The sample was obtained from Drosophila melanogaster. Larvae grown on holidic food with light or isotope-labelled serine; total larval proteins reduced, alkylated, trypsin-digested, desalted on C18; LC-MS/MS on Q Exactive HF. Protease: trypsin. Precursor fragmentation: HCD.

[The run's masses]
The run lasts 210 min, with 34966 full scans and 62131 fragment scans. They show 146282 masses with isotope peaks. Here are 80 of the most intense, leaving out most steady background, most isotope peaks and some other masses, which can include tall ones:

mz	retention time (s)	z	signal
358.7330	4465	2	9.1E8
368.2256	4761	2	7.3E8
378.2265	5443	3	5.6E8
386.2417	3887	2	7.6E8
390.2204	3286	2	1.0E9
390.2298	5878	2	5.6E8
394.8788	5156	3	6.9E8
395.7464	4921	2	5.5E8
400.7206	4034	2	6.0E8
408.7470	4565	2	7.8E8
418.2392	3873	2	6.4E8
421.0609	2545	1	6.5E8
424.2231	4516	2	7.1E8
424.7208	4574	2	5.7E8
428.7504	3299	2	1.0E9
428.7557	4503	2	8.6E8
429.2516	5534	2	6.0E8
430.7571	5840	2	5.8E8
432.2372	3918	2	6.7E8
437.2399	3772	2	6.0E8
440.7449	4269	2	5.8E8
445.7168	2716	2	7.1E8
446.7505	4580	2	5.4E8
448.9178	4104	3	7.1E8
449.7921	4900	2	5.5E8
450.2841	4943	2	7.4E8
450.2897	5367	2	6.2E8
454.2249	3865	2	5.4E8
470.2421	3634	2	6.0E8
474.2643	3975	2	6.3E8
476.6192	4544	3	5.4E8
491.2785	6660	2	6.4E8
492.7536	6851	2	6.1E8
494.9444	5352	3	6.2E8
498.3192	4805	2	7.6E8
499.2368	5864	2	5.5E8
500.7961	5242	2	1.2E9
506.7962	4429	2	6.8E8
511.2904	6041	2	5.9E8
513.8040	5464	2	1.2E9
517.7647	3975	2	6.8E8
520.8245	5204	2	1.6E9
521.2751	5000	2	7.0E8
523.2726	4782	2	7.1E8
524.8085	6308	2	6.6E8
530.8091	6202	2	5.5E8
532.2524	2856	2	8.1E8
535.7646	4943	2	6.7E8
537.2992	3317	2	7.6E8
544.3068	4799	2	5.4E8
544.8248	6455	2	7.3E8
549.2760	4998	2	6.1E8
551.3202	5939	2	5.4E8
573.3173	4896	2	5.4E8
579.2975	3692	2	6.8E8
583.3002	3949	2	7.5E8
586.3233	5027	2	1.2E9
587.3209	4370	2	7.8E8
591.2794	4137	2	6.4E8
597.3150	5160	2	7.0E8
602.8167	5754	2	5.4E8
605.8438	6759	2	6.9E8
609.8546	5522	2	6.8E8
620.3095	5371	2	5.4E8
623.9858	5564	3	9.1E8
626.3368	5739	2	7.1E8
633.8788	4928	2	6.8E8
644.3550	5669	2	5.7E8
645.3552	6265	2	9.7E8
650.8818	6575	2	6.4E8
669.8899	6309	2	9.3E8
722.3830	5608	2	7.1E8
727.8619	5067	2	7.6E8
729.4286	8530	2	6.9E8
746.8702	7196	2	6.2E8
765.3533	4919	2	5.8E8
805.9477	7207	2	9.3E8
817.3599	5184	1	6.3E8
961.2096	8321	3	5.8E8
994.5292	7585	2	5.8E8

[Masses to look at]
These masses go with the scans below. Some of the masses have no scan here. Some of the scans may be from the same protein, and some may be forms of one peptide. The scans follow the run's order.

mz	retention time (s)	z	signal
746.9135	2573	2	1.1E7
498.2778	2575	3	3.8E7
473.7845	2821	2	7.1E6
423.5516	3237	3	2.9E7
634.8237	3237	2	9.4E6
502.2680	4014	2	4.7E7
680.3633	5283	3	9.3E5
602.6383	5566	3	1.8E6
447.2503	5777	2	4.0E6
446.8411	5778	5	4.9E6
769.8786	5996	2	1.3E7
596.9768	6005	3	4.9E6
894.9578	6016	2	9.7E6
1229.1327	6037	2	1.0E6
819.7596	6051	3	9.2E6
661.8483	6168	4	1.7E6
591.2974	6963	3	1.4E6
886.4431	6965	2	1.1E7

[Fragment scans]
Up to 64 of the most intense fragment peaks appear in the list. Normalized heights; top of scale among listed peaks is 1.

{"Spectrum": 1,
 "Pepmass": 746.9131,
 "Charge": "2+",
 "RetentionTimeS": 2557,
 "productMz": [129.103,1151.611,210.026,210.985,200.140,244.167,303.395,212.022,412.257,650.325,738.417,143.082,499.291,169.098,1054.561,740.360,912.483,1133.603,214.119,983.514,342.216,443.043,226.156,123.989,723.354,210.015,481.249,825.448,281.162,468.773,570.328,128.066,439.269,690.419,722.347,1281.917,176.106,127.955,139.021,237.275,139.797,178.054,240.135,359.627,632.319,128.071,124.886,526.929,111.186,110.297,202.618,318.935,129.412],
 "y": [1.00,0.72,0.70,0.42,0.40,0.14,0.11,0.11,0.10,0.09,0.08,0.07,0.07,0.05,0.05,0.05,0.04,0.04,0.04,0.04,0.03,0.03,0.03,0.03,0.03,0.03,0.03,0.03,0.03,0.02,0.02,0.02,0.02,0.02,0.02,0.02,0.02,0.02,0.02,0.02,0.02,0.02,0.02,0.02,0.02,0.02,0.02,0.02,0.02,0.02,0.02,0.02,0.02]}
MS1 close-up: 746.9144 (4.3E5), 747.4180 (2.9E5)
Top candidate: AAAKPAASSPAASPAPK
ID confidence: firm
Annotated peaks: y1-H2O at 129.103, b2 at 143.082, b3 at 214.119, y2-H2O at 226.156, internal PAA at 240.135, y2 at 244.167, b4 at 342.216, y4 at 412.257, b5 at 439.269, y5 at 499.291, y6 at 570.328, y8 at 738.417, y9 at 825.448, y10 at 912.483, y11 at 983.514, y12 at 1054.561, y13-H2O at 1133.603, y13 at 1151.611

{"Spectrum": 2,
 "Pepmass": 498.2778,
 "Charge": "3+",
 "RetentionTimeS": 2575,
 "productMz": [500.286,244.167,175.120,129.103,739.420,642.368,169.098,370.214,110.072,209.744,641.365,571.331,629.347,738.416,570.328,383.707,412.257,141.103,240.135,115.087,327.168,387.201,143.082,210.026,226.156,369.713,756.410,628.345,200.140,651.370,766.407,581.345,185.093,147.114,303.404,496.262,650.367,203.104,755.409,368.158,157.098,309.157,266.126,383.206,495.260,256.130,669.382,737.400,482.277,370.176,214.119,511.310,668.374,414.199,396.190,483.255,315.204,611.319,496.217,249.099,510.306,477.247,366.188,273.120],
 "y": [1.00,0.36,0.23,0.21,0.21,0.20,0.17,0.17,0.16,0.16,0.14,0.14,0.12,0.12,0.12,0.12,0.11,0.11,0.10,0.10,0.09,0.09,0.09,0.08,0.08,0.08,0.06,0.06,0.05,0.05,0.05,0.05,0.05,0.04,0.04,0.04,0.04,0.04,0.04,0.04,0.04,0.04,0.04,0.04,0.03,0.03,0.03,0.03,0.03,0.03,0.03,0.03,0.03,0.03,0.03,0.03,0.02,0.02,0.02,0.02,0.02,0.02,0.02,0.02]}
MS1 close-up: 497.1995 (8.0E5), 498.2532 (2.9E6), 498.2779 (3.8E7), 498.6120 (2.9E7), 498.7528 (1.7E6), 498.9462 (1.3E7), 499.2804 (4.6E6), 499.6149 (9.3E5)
Same neutral mass as scan 1, at another charge and at about the same time. Recurring here: scan 1's b2, b3, y2, y4, y6 and y8.
Top candidate: AAAKPAASSPAASPAPK
ID confidence: firm
Annotated peaks: a2 at 115.087, y1-H2O at 129.103, b2 at 143.082, y1 at 147.114, b3 at 214.119, y2-H2O at 226.156, internal PAA at 240.135, y2 at 244.167, internal SPA at 256.130, y3 at 315.204, internal PAAS at 327.168, y8^2 at 369.713, y4 at 412.257, internal PAASS at 414.199, y11-H2O^2 at 483.255, internal PAASPA at 495.260, b6 at 510.306, y6 at 570.328, b7 at 581.345, y7 at 641.365, b8-H2O at 650.367, b8 at 668.374, b9-H2O at 737.400, y8 at 738.416, b9 at 755.409

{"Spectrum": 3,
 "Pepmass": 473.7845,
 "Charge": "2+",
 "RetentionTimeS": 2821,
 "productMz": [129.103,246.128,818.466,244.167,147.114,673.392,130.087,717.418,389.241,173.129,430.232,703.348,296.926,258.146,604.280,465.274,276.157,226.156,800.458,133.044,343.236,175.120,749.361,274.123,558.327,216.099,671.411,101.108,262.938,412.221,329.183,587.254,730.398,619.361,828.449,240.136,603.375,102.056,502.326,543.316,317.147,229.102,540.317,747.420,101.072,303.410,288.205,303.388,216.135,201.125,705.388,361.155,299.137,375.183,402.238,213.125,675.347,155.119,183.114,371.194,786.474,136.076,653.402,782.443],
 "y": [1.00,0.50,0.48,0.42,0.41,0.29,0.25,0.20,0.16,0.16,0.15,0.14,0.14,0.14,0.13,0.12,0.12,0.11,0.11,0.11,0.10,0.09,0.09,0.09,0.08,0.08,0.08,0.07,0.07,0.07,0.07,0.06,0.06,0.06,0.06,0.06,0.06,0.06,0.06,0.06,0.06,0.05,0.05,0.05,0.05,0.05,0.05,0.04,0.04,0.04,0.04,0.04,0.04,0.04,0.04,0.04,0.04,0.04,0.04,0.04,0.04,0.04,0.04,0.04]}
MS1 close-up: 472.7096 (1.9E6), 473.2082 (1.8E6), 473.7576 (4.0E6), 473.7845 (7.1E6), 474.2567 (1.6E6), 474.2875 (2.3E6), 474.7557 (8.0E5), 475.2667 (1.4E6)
Top candidate: KTNTILEK
ID confidence: firm
Annotated peaks: a1 at 101.108, immonium E at 102.056, y1-H2O at 129.103, y1-NH3 at 130.087, y1 at 147.114, b2-NH3 at 213.125, y2-H2O at 258.146, y2 at 276.157, internal TNT-H2O at 299.137, internal TNT at 317.147, internal NTI at 329.183, y3 at 389.241, internal TNTI at 430.232, precursor-NH3^2 at 465.274, y4 at 502.326, b5-H2O at 540.317, b5 at 558.327, y5 at 603.375, b6-H2O at 653.402, b6 at 671.411, y6 at 717.418, b7-H2O at 782.443, b7 at 800.458, y7 at 818.466

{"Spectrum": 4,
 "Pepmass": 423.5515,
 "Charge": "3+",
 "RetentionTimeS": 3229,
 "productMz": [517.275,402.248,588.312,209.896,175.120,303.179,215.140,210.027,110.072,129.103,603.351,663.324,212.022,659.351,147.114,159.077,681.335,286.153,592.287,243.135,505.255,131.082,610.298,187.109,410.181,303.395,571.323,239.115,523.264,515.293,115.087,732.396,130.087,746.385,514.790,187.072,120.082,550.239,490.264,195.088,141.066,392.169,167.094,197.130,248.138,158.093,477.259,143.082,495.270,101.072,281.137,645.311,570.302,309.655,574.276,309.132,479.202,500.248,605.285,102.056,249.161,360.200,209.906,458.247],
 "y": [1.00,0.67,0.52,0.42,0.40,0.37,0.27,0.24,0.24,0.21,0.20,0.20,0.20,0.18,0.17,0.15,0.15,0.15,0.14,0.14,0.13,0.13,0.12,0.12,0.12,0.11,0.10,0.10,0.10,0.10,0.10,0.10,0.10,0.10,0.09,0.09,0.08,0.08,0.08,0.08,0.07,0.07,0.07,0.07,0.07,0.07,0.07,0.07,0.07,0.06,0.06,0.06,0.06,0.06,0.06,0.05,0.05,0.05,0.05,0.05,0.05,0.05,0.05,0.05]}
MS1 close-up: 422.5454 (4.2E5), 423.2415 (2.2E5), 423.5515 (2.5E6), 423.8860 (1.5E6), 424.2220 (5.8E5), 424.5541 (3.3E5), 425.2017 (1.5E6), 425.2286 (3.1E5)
Top candidate: GGGHTISAADVQR
ID confidence: firm
Annotated peaks: immonium Q at 101.072, immonium H at 110.072, internal AA-CO at 115.087, internal SA-CO at 131.082, internal SA-H2O at 141.066, internal AA at 143.082, y1-NH3 at 158.093, internal SA at 159.077, internal GH-CO at 167.094, y1 at 175.120, internal AD at 187.072, internal GH at 195.088, internal TI-H2O at 197.130, internal TI at 215.140, internal HT at 239.115, a4 at 281.137, y2-NH3 at 286.153, y2 at 303.179, b4 at 309.132, b5-H2O at 392.169, y3 at 402.248, b5 at 410.181, a6 at 495.270, y4-NH3 at 500.248, b6-H2O at 505.255, y4 at 517.275, b6 at 523.264, y5-H2O at 570.302, y5 at 588.312, b7-H2O at 592.287, b7 at 610.298, y6 at 659.351, b8-H2O at 663.324, b8 at 681.335, y7 at 746.385

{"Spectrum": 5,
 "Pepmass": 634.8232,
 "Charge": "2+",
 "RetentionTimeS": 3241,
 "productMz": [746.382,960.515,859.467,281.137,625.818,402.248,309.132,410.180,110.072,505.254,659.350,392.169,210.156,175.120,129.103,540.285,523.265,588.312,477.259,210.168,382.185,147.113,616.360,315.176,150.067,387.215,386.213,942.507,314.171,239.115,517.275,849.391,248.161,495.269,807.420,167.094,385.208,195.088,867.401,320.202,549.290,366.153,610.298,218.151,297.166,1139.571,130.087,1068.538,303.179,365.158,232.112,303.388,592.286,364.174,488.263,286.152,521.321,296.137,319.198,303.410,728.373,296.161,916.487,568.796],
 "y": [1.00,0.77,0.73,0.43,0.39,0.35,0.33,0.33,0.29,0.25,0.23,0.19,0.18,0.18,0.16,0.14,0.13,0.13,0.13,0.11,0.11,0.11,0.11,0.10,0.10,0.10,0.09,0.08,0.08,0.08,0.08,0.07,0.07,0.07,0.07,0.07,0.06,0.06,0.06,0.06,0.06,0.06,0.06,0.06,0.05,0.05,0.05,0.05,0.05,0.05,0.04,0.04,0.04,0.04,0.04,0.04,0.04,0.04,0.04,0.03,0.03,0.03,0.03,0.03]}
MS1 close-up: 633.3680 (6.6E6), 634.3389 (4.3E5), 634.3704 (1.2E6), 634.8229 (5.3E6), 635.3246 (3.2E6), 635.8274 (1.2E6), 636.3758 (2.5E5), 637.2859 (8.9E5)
Same neutral mass as scan 4, at another charge and at about the same time. The peaks in common include scan 4's b7, y1, y2, y3, y4, y5, y6 and y7.
Top candidate: GGGHTISAADVQR
ID confidence: firm
Annotated peaks: immonium H at 110.072, internal GH-CO at 167.094, y1 at 175.120, internal GH at 195.088, internal HT at 239.115, a4 at 281.137, y2-NH3 at 286.152, internal GHT at 296.137, y2 at 303.179, b4 at 309.132, a5 at 382.185, b5-H2O at 392.169, y3 at 402.248, b5 at 410.180, a6 at 495.269, b6-H2O at 505.254, y4 at 517.275, b6 at 523.265, y10-H2O^2 at 540.285, y10^2 at 549.290, y11-H2O^2 at 568.796, y5 at 588.312, b7-H2O at 592.286, b7 at 610.298, precursor-H2O^2 at 625.818, y6 at 659.350, y7-H2O at 728.373, y7 at 746.382, b10-H2O at 849.391, y8 at 859.467, b10 at 867.401, y9-H2O at 942.507, y9 at 960.515

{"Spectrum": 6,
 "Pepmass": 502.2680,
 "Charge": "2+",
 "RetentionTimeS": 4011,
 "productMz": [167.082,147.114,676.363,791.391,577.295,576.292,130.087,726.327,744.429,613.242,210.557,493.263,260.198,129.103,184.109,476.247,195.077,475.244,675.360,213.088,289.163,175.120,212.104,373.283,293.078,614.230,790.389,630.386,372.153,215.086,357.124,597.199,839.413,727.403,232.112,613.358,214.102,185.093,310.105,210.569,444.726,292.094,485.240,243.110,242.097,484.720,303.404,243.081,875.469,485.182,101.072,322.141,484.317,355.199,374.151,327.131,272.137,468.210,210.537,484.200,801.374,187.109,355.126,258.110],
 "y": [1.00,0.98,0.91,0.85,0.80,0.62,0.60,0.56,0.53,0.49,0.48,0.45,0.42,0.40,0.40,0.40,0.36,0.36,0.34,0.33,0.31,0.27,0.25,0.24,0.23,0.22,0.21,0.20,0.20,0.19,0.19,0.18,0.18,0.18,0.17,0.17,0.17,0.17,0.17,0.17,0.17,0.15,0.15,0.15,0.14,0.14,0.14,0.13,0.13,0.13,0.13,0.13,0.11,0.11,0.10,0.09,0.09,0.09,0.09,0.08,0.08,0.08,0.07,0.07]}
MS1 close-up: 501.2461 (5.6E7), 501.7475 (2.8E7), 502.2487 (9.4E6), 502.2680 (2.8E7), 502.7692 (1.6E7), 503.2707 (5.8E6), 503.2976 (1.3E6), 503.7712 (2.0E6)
Top candidate: QMNQELIK
ID confidence: firm
Annotated peaks: a1 at 101.072, y1-H2O at 129.103, y1-NH3 at 130.087, y1 at 147.114, a2 at 232.112, b2-H2O at 242.097, b2-NH3 at 243.081, y2 at 260.198, b3-NH3 at 357.124, internal NQE at 372.153, y3 at 373.283, b3 at 374.151, b4-H2O at 484.200, y4-H2O at 484.317, b4-NH3 at 485.182, internal NQEL at 485.240, precursor-H2O^2 at 493.263, b5-H2O at 613.242, y5-NH3 at 613.358, b5-NH3 at 614.230, y5 at 630.386, b6-H2O at 726.327, y6-NH3 at 727.403, y6 at 744.429, b7-H2O at 839.413, y7 at 875.469
Apparently also in the isolation window: NPDVTWNR, charge 2, m/z 501.25; its peaks: y1 at 175.120, b2 at 212.104, y2 at 289.163, b3 at 327.131, y3 at 475.244, y4 at 576.292, y5 at 675.360, y6 at 790.389

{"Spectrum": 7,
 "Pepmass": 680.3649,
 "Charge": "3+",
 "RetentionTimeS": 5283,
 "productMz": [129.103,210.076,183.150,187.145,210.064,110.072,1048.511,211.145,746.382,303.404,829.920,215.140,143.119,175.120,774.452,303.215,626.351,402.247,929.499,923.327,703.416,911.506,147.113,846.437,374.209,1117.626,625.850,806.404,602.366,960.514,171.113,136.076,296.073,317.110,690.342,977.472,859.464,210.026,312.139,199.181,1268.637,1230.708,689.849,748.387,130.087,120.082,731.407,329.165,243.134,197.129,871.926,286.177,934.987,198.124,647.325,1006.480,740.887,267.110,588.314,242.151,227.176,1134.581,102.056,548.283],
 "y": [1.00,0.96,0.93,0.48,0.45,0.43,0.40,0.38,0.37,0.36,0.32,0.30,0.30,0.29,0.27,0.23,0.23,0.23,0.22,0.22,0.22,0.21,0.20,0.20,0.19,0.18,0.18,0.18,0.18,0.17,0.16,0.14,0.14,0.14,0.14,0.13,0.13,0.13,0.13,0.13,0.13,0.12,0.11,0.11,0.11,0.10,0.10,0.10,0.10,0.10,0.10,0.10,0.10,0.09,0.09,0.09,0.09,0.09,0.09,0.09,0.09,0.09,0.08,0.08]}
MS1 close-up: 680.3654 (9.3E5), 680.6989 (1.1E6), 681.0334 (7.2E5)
Compared with scan 4, the neutral mass is about 770.44 Da heavier. The peaks in common include that scan's y1, y3, y5 and y7.
Top candidate: AVPIYVQGGGHTISAADVQR
ID confidence: firm
Annotated peaks: immonium H at 110.072, immonium Y at 136.076, a2 at 143.119, b2 at 171.113, y1 at 175.120, internal PIY at 374.209, y3 at 402.247, y5 at 588.314, y14-H2O^2 at 689.849, y14-NH3^2 at 690.342, y7 at 746.382, y15^2 at 748.387, y16^2 at 829.920, y8 at 859.464, y18^2 at 934.987, y9 at 960.514, y13 at 1268.637

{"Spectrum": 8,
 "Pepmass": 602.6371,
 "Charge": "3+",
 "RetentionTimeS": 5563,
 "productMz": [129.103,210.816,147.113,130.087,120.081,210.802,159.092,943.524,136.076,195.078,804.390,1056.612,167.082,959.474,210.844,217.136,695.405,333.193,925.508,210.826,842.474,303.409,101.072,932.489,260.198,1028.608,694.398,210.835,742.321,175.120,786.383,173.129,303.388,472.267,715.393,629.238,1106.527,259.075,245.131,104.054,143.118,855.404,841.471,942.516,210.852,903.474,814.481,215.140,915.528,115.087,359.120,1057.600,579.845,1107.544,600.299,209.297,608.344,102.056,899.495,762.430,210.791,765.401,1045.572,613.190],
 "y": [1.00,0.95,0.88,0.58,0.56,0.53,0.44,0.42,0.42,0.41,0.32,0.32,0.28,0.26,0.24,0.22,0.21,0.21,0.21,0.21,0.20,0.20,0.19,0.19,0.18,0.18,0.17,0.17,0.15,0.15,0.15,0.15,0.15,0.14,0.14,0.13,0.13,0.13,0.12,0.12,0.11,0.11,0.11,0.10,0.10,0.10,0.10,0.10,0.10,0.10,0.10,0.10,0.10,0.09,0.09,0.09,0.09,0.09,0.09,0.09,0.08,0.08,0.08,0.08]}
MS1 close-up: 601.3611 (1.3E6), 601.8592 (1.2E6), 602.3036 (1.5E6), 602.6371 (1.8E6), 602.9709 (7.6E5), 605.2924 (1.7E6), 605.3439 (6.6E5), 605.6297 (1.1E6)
Top candidate: QM(ox)NQELIKNDELWK as its M+1 isotope
ID confidence: good
Annotated peaks: a1 at 101.072, immonium E at 102.056, immonium M at 104.054, y1-H2O at 129.103, y1-NH3 at 130.087, y1 at 147.113, immonium W at 159.092, b2-NH3 at 259.075, y2 at 333.193, internal NDE at 359.120, b5-H2O at 629.238, b6-H2O at 742.321, y12^2 at 765.401, y6-H2O at 786.383, y6 at 804.390, b7-H2O at 855.404, y7 at 932.489, y8 at 1045.572

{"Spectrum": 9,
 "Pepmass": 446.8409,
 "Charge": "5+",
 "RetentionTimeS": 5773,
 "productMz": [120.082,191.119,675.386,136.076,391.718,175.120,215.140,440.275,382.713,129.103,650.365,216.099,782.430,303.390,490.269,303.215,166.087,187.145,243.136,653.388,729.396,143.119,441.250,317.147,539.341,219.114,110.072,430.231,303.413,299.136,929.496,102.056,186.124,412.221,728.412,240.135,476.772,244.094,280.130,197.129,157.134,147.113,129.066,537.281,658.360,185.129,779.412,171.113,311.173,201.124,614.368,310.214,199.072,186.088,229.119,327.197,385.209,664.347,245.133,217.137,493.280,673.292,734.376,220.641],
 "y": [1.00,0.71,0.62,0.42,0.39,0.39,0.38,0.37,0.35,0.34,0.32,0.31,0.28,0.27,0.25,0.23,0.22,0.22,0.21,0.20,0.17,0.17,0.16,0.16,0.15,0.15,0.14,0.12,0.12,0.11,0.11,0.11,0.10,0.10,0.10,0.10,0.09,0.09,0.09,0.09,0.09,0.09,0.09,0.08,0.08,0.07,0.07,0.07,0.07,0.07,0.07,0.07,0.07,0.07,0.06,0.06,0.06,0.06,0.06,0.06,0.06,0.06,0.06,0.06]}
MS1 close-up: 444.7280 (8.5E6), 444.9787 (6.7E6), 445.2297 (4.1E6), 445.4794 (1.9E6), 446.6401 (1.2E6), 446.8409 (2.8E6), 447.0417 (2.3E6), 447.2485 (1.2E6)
Top candidate: TNTILEKEYANAVENVHKR as its M+1 isotope
ID confidence: firm
Annotated peaks: immonium E at 102.056, immonium H at 110.072, immonium Y at 136.076, y1 at 175.120, b2-NH3 at 199.072, b2 at 216.099, y3^2 at 220.641, b3-H2O at 299.136, y2 at 303.215, b3 at 317.147, y5^2 at 327.197, y6-H2O^2 at 382.713, y6^2 at 391.718, b4-H2O at 412.221, b4 at 430.231, y3 at 440.275, y7^2 at 441.250, y8^2 at 476.772, y4 at 539.341, y5 at 653.388, y13^2 at 779.412, y6 at 782.430, b8 at 929.496

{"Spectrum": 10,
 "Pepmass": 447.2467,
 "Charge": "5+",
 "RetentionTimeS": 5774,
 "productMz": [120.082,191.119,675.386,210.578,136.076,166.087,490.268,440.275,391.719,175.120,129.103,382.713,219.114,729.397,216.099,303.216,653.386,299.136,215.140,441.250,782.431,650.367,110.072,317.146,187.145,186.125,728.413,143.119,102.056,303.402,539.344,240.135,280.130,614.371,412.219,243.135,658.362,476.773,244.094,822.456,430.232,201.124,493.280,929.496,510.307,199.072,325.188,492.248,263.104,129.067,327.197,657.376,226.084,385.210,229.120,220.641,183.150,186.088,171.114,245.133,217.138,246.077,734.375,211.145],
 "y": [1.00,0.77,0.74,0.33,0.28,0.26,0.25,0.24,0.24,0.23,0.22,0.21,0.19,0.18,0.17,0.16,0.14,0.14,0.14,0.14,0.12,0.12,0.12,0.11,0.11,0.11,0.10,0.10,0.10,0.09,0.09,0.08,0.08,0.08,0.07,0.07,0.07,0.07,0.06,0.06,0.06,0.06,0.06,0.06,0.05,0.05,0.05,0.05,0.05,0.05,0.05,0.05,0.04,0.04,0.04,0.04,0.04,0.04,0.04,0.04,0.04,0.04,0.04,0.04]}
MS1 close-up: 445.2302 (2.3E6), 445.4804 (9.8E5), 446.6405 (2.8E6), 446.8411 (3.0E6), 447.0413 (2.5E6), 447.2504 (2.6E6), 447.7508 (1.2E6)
Top candidate: TNTILEKEYANAVENVHKR as its M+3 isotope
ID confidence: good
Annotated peaks: immonium E at 102.056, immonium H at 110.072, immonium Y at 136.076, y1 at 175.120, b2-NH3 at 199.072, b2 at 216.099, y3^2 at 220.641, b3-H2O at 299.136, y2 at 303.216, b3 at 317.146, y5^2 at 327.197, y6-H2O^2 at 382.713, y6^2 at 391.719, b4-H2O at 412.219, b4 at 430.232, y3 at 440.275, y7^2 at 441.250, y8^2 at 476.773, internal KEYA at 492.248, y4 at 539.344, y5 at 653.386, y6 at 782.431, b8 at 929.496

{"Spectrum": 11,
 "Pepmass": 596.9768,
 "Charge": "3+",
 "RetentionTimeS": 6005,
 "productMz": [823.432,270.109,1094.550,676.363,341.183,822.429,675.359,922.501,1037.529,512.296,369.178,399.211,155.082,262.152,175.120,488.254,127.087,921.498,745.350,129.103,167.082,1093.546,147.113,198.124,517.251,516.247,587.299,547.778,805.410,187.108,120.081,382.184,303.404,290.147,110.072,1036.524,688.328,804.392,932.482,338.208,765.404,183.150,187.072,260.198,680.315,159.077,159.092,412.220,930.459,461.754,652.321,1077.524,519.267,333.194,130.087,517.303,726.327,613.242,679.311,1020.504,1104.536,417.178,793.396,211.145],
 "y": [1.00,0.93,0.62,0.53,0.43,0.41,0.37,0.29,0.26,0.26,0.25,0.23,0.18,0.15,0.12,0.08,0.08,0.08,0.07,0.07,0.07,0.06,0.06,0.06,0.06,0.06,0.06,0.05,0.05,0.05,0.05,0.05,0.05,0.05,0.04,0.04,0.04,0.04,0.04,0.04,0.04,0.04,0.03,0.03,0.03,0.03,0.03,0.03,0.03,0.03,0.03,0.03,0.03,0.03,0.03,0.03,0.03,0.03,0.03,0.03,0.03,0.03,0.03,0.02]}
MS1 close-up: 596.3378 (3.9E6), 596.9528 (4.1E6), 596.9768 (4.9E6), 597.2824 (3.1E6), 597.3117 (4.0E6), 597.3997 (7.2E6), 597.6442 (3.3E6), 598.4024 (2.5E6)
Top candidate: QMNQELIKNDELWK
ID confidence: good
Annotated peaks: y1-H2O at 129.103, y1-NH3 at 130.087, y1 at 147.113, immonium W at 159.092, y2 at 333.194, b5-H2O at 613.242, b6-H2O at 726.327, y12^2 at 765.404, y6 at 804.392, y7 at 932.482

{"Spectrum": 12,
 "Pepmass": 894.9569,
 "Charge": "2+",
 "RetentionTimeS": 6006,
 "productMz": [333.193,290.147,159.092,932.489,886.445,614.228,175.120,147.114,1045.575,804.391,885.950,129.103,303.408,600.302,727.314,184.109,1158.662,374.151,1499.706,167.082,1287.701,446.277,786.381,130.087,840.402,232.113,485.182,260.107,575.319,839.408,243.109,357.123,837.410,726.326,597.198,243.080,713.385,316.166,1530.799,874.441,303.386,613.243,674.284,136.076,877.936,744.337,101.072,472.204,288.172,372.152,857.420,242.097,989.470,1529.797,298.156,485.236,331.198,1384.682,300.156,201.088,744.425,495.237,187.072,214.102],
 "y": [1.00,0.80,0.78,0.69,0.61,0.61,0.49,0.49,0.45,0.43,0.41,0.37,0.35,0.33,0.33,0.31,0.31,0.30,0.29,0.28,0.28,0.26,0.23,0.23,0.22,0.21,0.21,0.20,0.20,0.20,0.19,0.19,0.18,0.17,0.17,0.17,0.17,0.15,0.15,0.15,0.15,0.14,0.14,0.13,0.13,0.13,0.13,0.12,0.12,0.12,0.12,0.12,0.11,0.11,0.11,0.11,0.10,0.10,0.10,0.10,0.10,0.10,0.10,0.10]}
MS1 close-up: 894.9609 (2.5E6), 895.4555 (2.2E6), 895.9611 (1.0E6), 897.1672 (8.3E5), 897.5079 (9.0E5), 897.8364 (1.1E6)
The same neutral mass as scan 11, in a different charge state and at about the same time. Recurring here: that scan's y1, y2, y6 and y7.
Top candidate: QMNQELIKNDELWK
ID confidence: firm
Annotated peaks: a1 at 101.072, y1-H2O at 129.103, y1-NH3 at 130.087, y1 at 147.114, immonium W at 159.092, a2 at 232.113, b2-H2O at 242.097, b2-NH3 at 243.080, internal NQ at 243.109, b2 at 260.107, y2-NH3 at 316.166, y2 at 333.193, b3-NH3 at 357.123, internal NQE at 372.152, b3 at 374.151, y3 at 446.277, internal NDEL at 472.204, b4-NH3 at 485.182, internal NQEL at 485.236, y4 at 575.319, b5-H2O at 613.243, b5-NH3 at 614.228, b6-H2O at 726.326, b6-NH3 at 727.314, b6 at 744.337, y6-H2O at 786.381, y6 at 804.391, b7-H2O at 839.408, b7-NH3 at 840.402, b7 at 857.420, precursor-H2O^2 at 885.950, precursor-NH3^2 at 886.445, y7 at 932.489, y8 at 1045.575, y9 at 1158.662, y10 at 1287.701, y12 at 1529.797, y12 isotope at 1530.799
Apparently also in the isolation window: DALNSALDDELARDDR, charge 2, m/z 894.93; its peaks: y1 at 175.120, b2 at 187.072, y2 at 290.147, b3 at 300.156, y7 at 874.441, y8 at 989.470, b13 at 1384.682, b14 at 1499.706

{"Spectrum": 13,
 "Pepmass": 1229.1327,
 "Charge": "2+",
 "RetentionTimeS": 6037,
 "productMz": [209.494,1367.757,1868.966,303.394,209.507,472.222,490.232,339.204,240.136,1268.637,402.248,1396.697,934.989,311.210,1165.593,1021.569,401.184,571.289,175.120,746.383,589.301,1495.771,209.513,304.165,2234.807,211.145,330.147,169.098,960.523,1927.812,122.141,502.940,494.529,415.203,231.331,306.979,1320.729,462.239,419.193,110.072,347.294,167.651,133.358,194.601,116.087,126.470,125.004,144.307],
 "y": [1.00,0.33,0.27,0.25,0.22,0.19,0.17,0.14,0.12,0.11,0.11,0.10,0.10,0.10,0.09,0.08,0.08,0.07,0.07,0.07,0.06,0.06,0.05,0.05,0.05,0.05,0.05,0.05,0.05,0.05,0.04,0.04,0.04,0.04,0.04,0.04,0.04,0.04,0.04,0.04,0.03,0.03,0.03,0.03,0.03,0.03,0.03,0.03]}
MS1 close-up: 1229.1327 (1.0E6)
Against scan 7, the neutral mass is about 418.18 Da heavier. Recurring here: scan 7's y1, y3, y7, y9, y13 and y18^2. Shifted by that mass: that scan's b2 to 589.301 (b6 here).
Top candidate: SYPAAVPIYVQGGGHTISAADVQR
ID confidence: good
Annotated peaks: immonium H at 110.072, y1 at 175.120, internal PAA at 240.136, b3-H2O at 330.147, internal PAAV at 339.204, b4-H2O at 401.184, y3 at 402.248, b4 at 419.193, a5 at 462.239, b5-H2O at 472.222, b5 at 490.232, b6-H2O at 571.289, b6 at 589.301, y7 at 746.383, y18^2 at 934.989, y9 at 960.523, y13 at 1268.637, y14 at 1396.697, y15 at 1495.771, y18 at 1868.966

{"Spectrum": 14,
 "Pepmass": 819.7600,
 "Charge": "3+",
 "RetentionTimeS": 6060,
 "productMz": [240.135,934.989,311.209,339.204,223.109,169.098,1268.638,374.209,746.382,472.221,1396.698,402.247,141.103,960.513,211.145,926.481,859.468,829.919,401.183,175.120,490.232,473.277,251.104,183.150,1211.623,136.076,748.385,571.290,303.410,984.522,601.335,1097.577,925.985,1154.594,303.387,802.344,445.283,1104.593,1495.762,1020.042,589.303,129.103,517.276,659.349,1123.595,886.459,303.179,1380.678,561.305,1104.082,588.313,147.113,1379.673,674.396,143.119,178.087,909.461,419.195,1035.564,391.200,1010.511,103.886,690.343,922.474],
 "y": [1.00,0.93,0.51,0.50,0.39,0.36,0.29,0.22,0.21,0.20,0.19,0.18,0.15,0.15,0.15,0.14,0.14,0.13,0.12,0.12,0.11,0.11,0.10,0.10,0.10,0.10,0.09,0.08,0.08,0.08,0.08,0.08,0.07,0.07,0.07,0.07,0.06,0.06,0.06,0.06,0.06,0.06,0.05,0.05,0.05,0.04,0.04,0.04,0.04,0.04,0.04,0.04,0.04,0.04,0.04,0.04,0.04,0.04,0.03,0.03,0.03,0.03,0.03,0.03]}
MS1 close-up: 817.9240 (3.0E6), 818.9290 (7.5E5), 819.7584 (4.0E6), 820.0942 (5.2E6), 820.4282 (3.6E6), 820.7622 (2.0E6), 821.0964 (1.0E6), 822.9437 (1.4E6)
The same neutral mass as scan 13, in a different charge state and at about the same time. Recurring here: that scan's y1, y3, y7, y9, y13, y14, y15 and y18^2.
Top candidate: SYPAAVPIYVQGGGHTISAADVQR
ID confidence: firm
Annotated peaks: immonium Y at 136.076, internal PA-CO at 141.103, internal PA at 169.098, y1 at 175.120, internal PI-CO at 183.150, internal PI at 211.145, a2 at 223.109, internal PAA at 240.135, b2 at 251.104, y2 at 303.179, internal PAAV at 339.204, internal PIY at 374.209, a4 at 391.200, b4-H2O at 401.183, y3 at 402.247, b4 at 419.195, b5-H2O at 472.221, internal VPIY at 473.277, b5 at 490.232, y4 at 517.276, a6 at 561.305, b6-H2O at 571.290, y5 at 588.313, b6 at 589.303, internal PIYVQ at 601.335, y6 at 659.349, y14-NH3^2 at 690.343, y7 at 746.382, y15^2 at 748.385, y16^2 at 829.919, y8 at 859.468, y17^2 at 886.459, y18-H2O^2 at 925.985, b19-H2O^2 at 926.481, y18^2 at 934.989, y9 at 960.513, y19^2 at 984.522, y20^2 at 1020.042, y10 at 1097.577, y22^2 at 1104.082, y22^2 isotope at 1104.593, y11 at 1154.594, y12 at 1211.623, y13 at 1268.638, y14-NH3 at 1379.673, y14-NH3 isotope at 1380.678, y14 at 1396.698, y15 at 1495.762

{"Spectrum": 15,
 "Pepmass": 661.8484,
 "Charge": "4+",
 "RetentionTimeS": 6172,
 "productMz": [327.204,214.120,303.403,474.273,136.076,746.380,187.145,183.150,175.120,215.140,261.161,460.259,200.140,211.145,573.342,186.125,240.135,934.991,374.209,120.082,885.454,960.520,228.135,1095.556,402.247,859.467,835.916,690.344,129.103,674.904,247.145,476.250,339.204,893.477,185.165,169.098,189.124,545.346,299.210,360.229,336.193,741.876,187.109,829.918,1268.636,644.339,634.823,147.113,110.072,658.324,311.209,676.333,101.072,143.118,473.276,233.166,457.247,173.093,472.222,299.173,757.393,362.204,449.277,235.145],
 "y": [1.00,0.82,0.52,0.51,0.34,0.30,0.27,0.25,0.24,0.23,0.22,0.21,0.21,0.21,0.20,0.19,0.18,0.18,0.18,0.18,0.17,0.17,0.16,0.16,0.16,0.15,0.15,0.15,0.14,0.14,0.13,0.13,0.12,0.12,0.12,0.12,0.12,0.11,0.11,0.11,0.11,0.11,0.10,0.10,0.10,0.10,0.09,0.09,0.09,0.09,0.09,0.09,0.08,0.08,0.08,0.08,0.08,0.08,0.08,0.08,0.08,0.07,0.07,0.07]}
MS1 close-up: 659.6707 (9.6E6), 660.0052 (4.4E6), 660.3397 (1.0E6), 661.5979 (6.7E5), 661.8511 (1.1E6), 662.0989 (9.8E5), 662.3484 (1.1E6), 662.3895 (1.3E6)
Top candidate: VSSYPAAVPIYVQGGGHTISAADVQR as its M+1 isotope
ID confidence: good
Annotated peaks: immonium Q at 101.072, immonium H at 110.072, immonium Y at 136.076, b2-H2O at 169.098, y1 at 175.120, b2 at 187.109, internal PAA at 240.135, internal PAAV at 339.204, internal PIY at 374.209, y3 at 402.247, internal VPIY at 473.276, y13^2 at 634.823, b7-H2O at 658.324, b7 at 676.333, y14-NH3^2 at 690.344, y7 at 746.380, b8-H2O at 757.393, y16^2 at 829.918, y8 at 859.467, y18^2 at 934.991, y9 at 960.520, y13 at 1268.636

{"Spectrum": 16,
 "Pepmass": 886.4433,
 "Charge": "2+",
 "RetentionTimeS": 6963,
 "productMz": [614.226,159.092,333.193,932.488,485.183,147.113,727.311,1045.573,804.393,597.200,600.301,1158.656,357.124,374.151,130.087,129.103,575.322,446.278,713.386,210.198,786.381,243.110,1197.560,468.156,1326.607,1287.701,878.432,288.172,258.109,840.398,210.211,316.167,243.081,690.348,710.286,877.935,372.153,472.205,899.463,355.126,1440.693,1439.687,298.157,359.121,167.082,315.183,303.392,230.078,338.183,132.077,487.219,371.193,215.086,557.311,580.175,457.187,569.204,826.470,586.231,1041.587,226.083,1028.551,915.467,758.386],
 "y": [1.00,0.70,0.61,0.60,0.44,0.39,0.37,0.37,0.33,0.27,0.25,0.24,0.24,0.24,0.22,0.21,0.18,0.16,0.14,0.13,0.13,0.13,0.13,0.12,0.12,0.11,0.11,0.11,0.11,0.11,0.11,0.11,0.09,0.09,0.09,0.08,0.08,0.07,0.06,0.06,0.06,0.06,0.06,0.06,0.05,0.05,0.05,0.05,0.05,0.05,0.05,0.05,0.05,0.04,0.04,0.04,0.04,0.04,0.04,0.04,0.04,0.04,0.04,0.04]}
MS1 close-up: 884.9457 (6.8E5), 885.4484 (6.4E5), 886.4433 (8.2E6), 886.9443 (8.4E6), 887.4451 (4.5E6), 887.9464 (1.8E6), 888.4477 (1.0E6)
Compared with scan 12, this peptide measures about 17.03 Da lighter. Shared peaks include scan 12's y2, y3, y4, y6, y7, y8, y9 and y10. Moved by the same mass: scan 12's b2 to 243.081, b3 to 357.124, b6 to 727.311, b7 to 840.398.
Top candidate: (pyro)-QMNQELIKNDELWK
ID confidence: firm
Annotated peaks: y1-H2O at 129.103, y1-NH3 at 130.087, y1 at 147.113, immonium W at 159.092, a2 at 215.086, internal ND at 230.078, b2 at 243.081, internal NQ at 243.110, internal QE at 258.109, y2-H2O at 315.183, y2-NH3 at 316.167, y2 at 333.193, b3 at 357.124, internal NDE at 359.121, internal QEL at 371.193, internal NQE at 372.153, internal MNQ at 374.151, y3 at 446.278, a4 at 457.187, b4-NH3 at 468.156, internal NDEL at 472.205, b4 at 485.183, internal KNDE at 487.219, y4-H2O at 557.311, y4 at 575.322, a5 at 586.231, b5-NH3 at 597.200, b5 at 614.226, y5 at 690.348, b6-NH3 at 710.286, b6 at 727.311, y6-H2O at 786.381, y6 at 804.393, b7 at 840.398, precursor-NH3^2 at 877.935, precursor-NH3^2 isotope at 878.432, y7-NH3 at 915.467, y7 at 932.488, y8-NH3 at 1028.551, y8 at 1045.573, y9 at 1158.656, b10 at 1197.560, y10 at 1287.701, b11 at 1326.607, b12 at 1439.687, b12 isotope at 1440.693

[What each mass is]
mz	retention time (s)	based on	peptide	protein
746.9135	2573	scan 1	AAAKPAASSPAASPAPK	Chchd3
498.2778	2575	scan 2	AAAKPAASSPAASPAPK	Chchd3
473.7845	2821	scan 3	KTNTILEK	Chchd3
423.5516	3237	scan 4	GGGHTISAADVQR	Chchd3
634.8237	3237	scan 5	GGGHTISAADVQR	Chchd3
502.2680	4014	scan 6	QMNQELIK	Chchd3
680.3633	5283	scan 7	AVPIYVQGGGHTISAADVQR	Chchd3
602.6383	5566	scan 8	QM(ox)NQELIKNDELWK as its M+1 isotope	Chchd3
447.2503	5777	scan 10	TNTILEKEYANAVENVHKR as its M+3 isotope	Chchd3
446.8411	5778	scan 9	TNTILEKEYANAVENVHKR as its M+1 isotope	Chchd3
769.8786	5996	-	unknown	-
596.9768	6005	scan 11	QMNQELIKNDELWK	Chchd3
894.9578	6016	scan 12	QMNQELIKNDELWK	Chchd3
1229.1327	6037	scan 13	SYPAAVPIYVQGGGHTISAADVQR	Chchd3
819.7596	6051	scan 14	SYPAAVPIYVQGGGHTISAADVQR	Chchd3
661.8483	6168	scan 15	VSSYPAAVPIYVQGGGHTISAADVQR as its M+1 isotope	Chchd3
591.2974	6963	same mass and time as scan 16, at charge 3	(pyro)-QMNQELIKNDELWK	Chchd3
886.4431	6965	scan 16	(pyro)-QMNQELIKNDELWK	Chchd3

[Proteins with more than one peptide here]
- Scans 1, 2, 3, 4, 5, 6, 7, 8, 9, 10, 11, 12, 13, 14, 15 and 16: 9 peptides of D.melanogaster coding region cloned by GAL4 enhancer trap line (Chchd3, Q24269). These scans cover residues 63-119 and 131-150 of its 223 residues.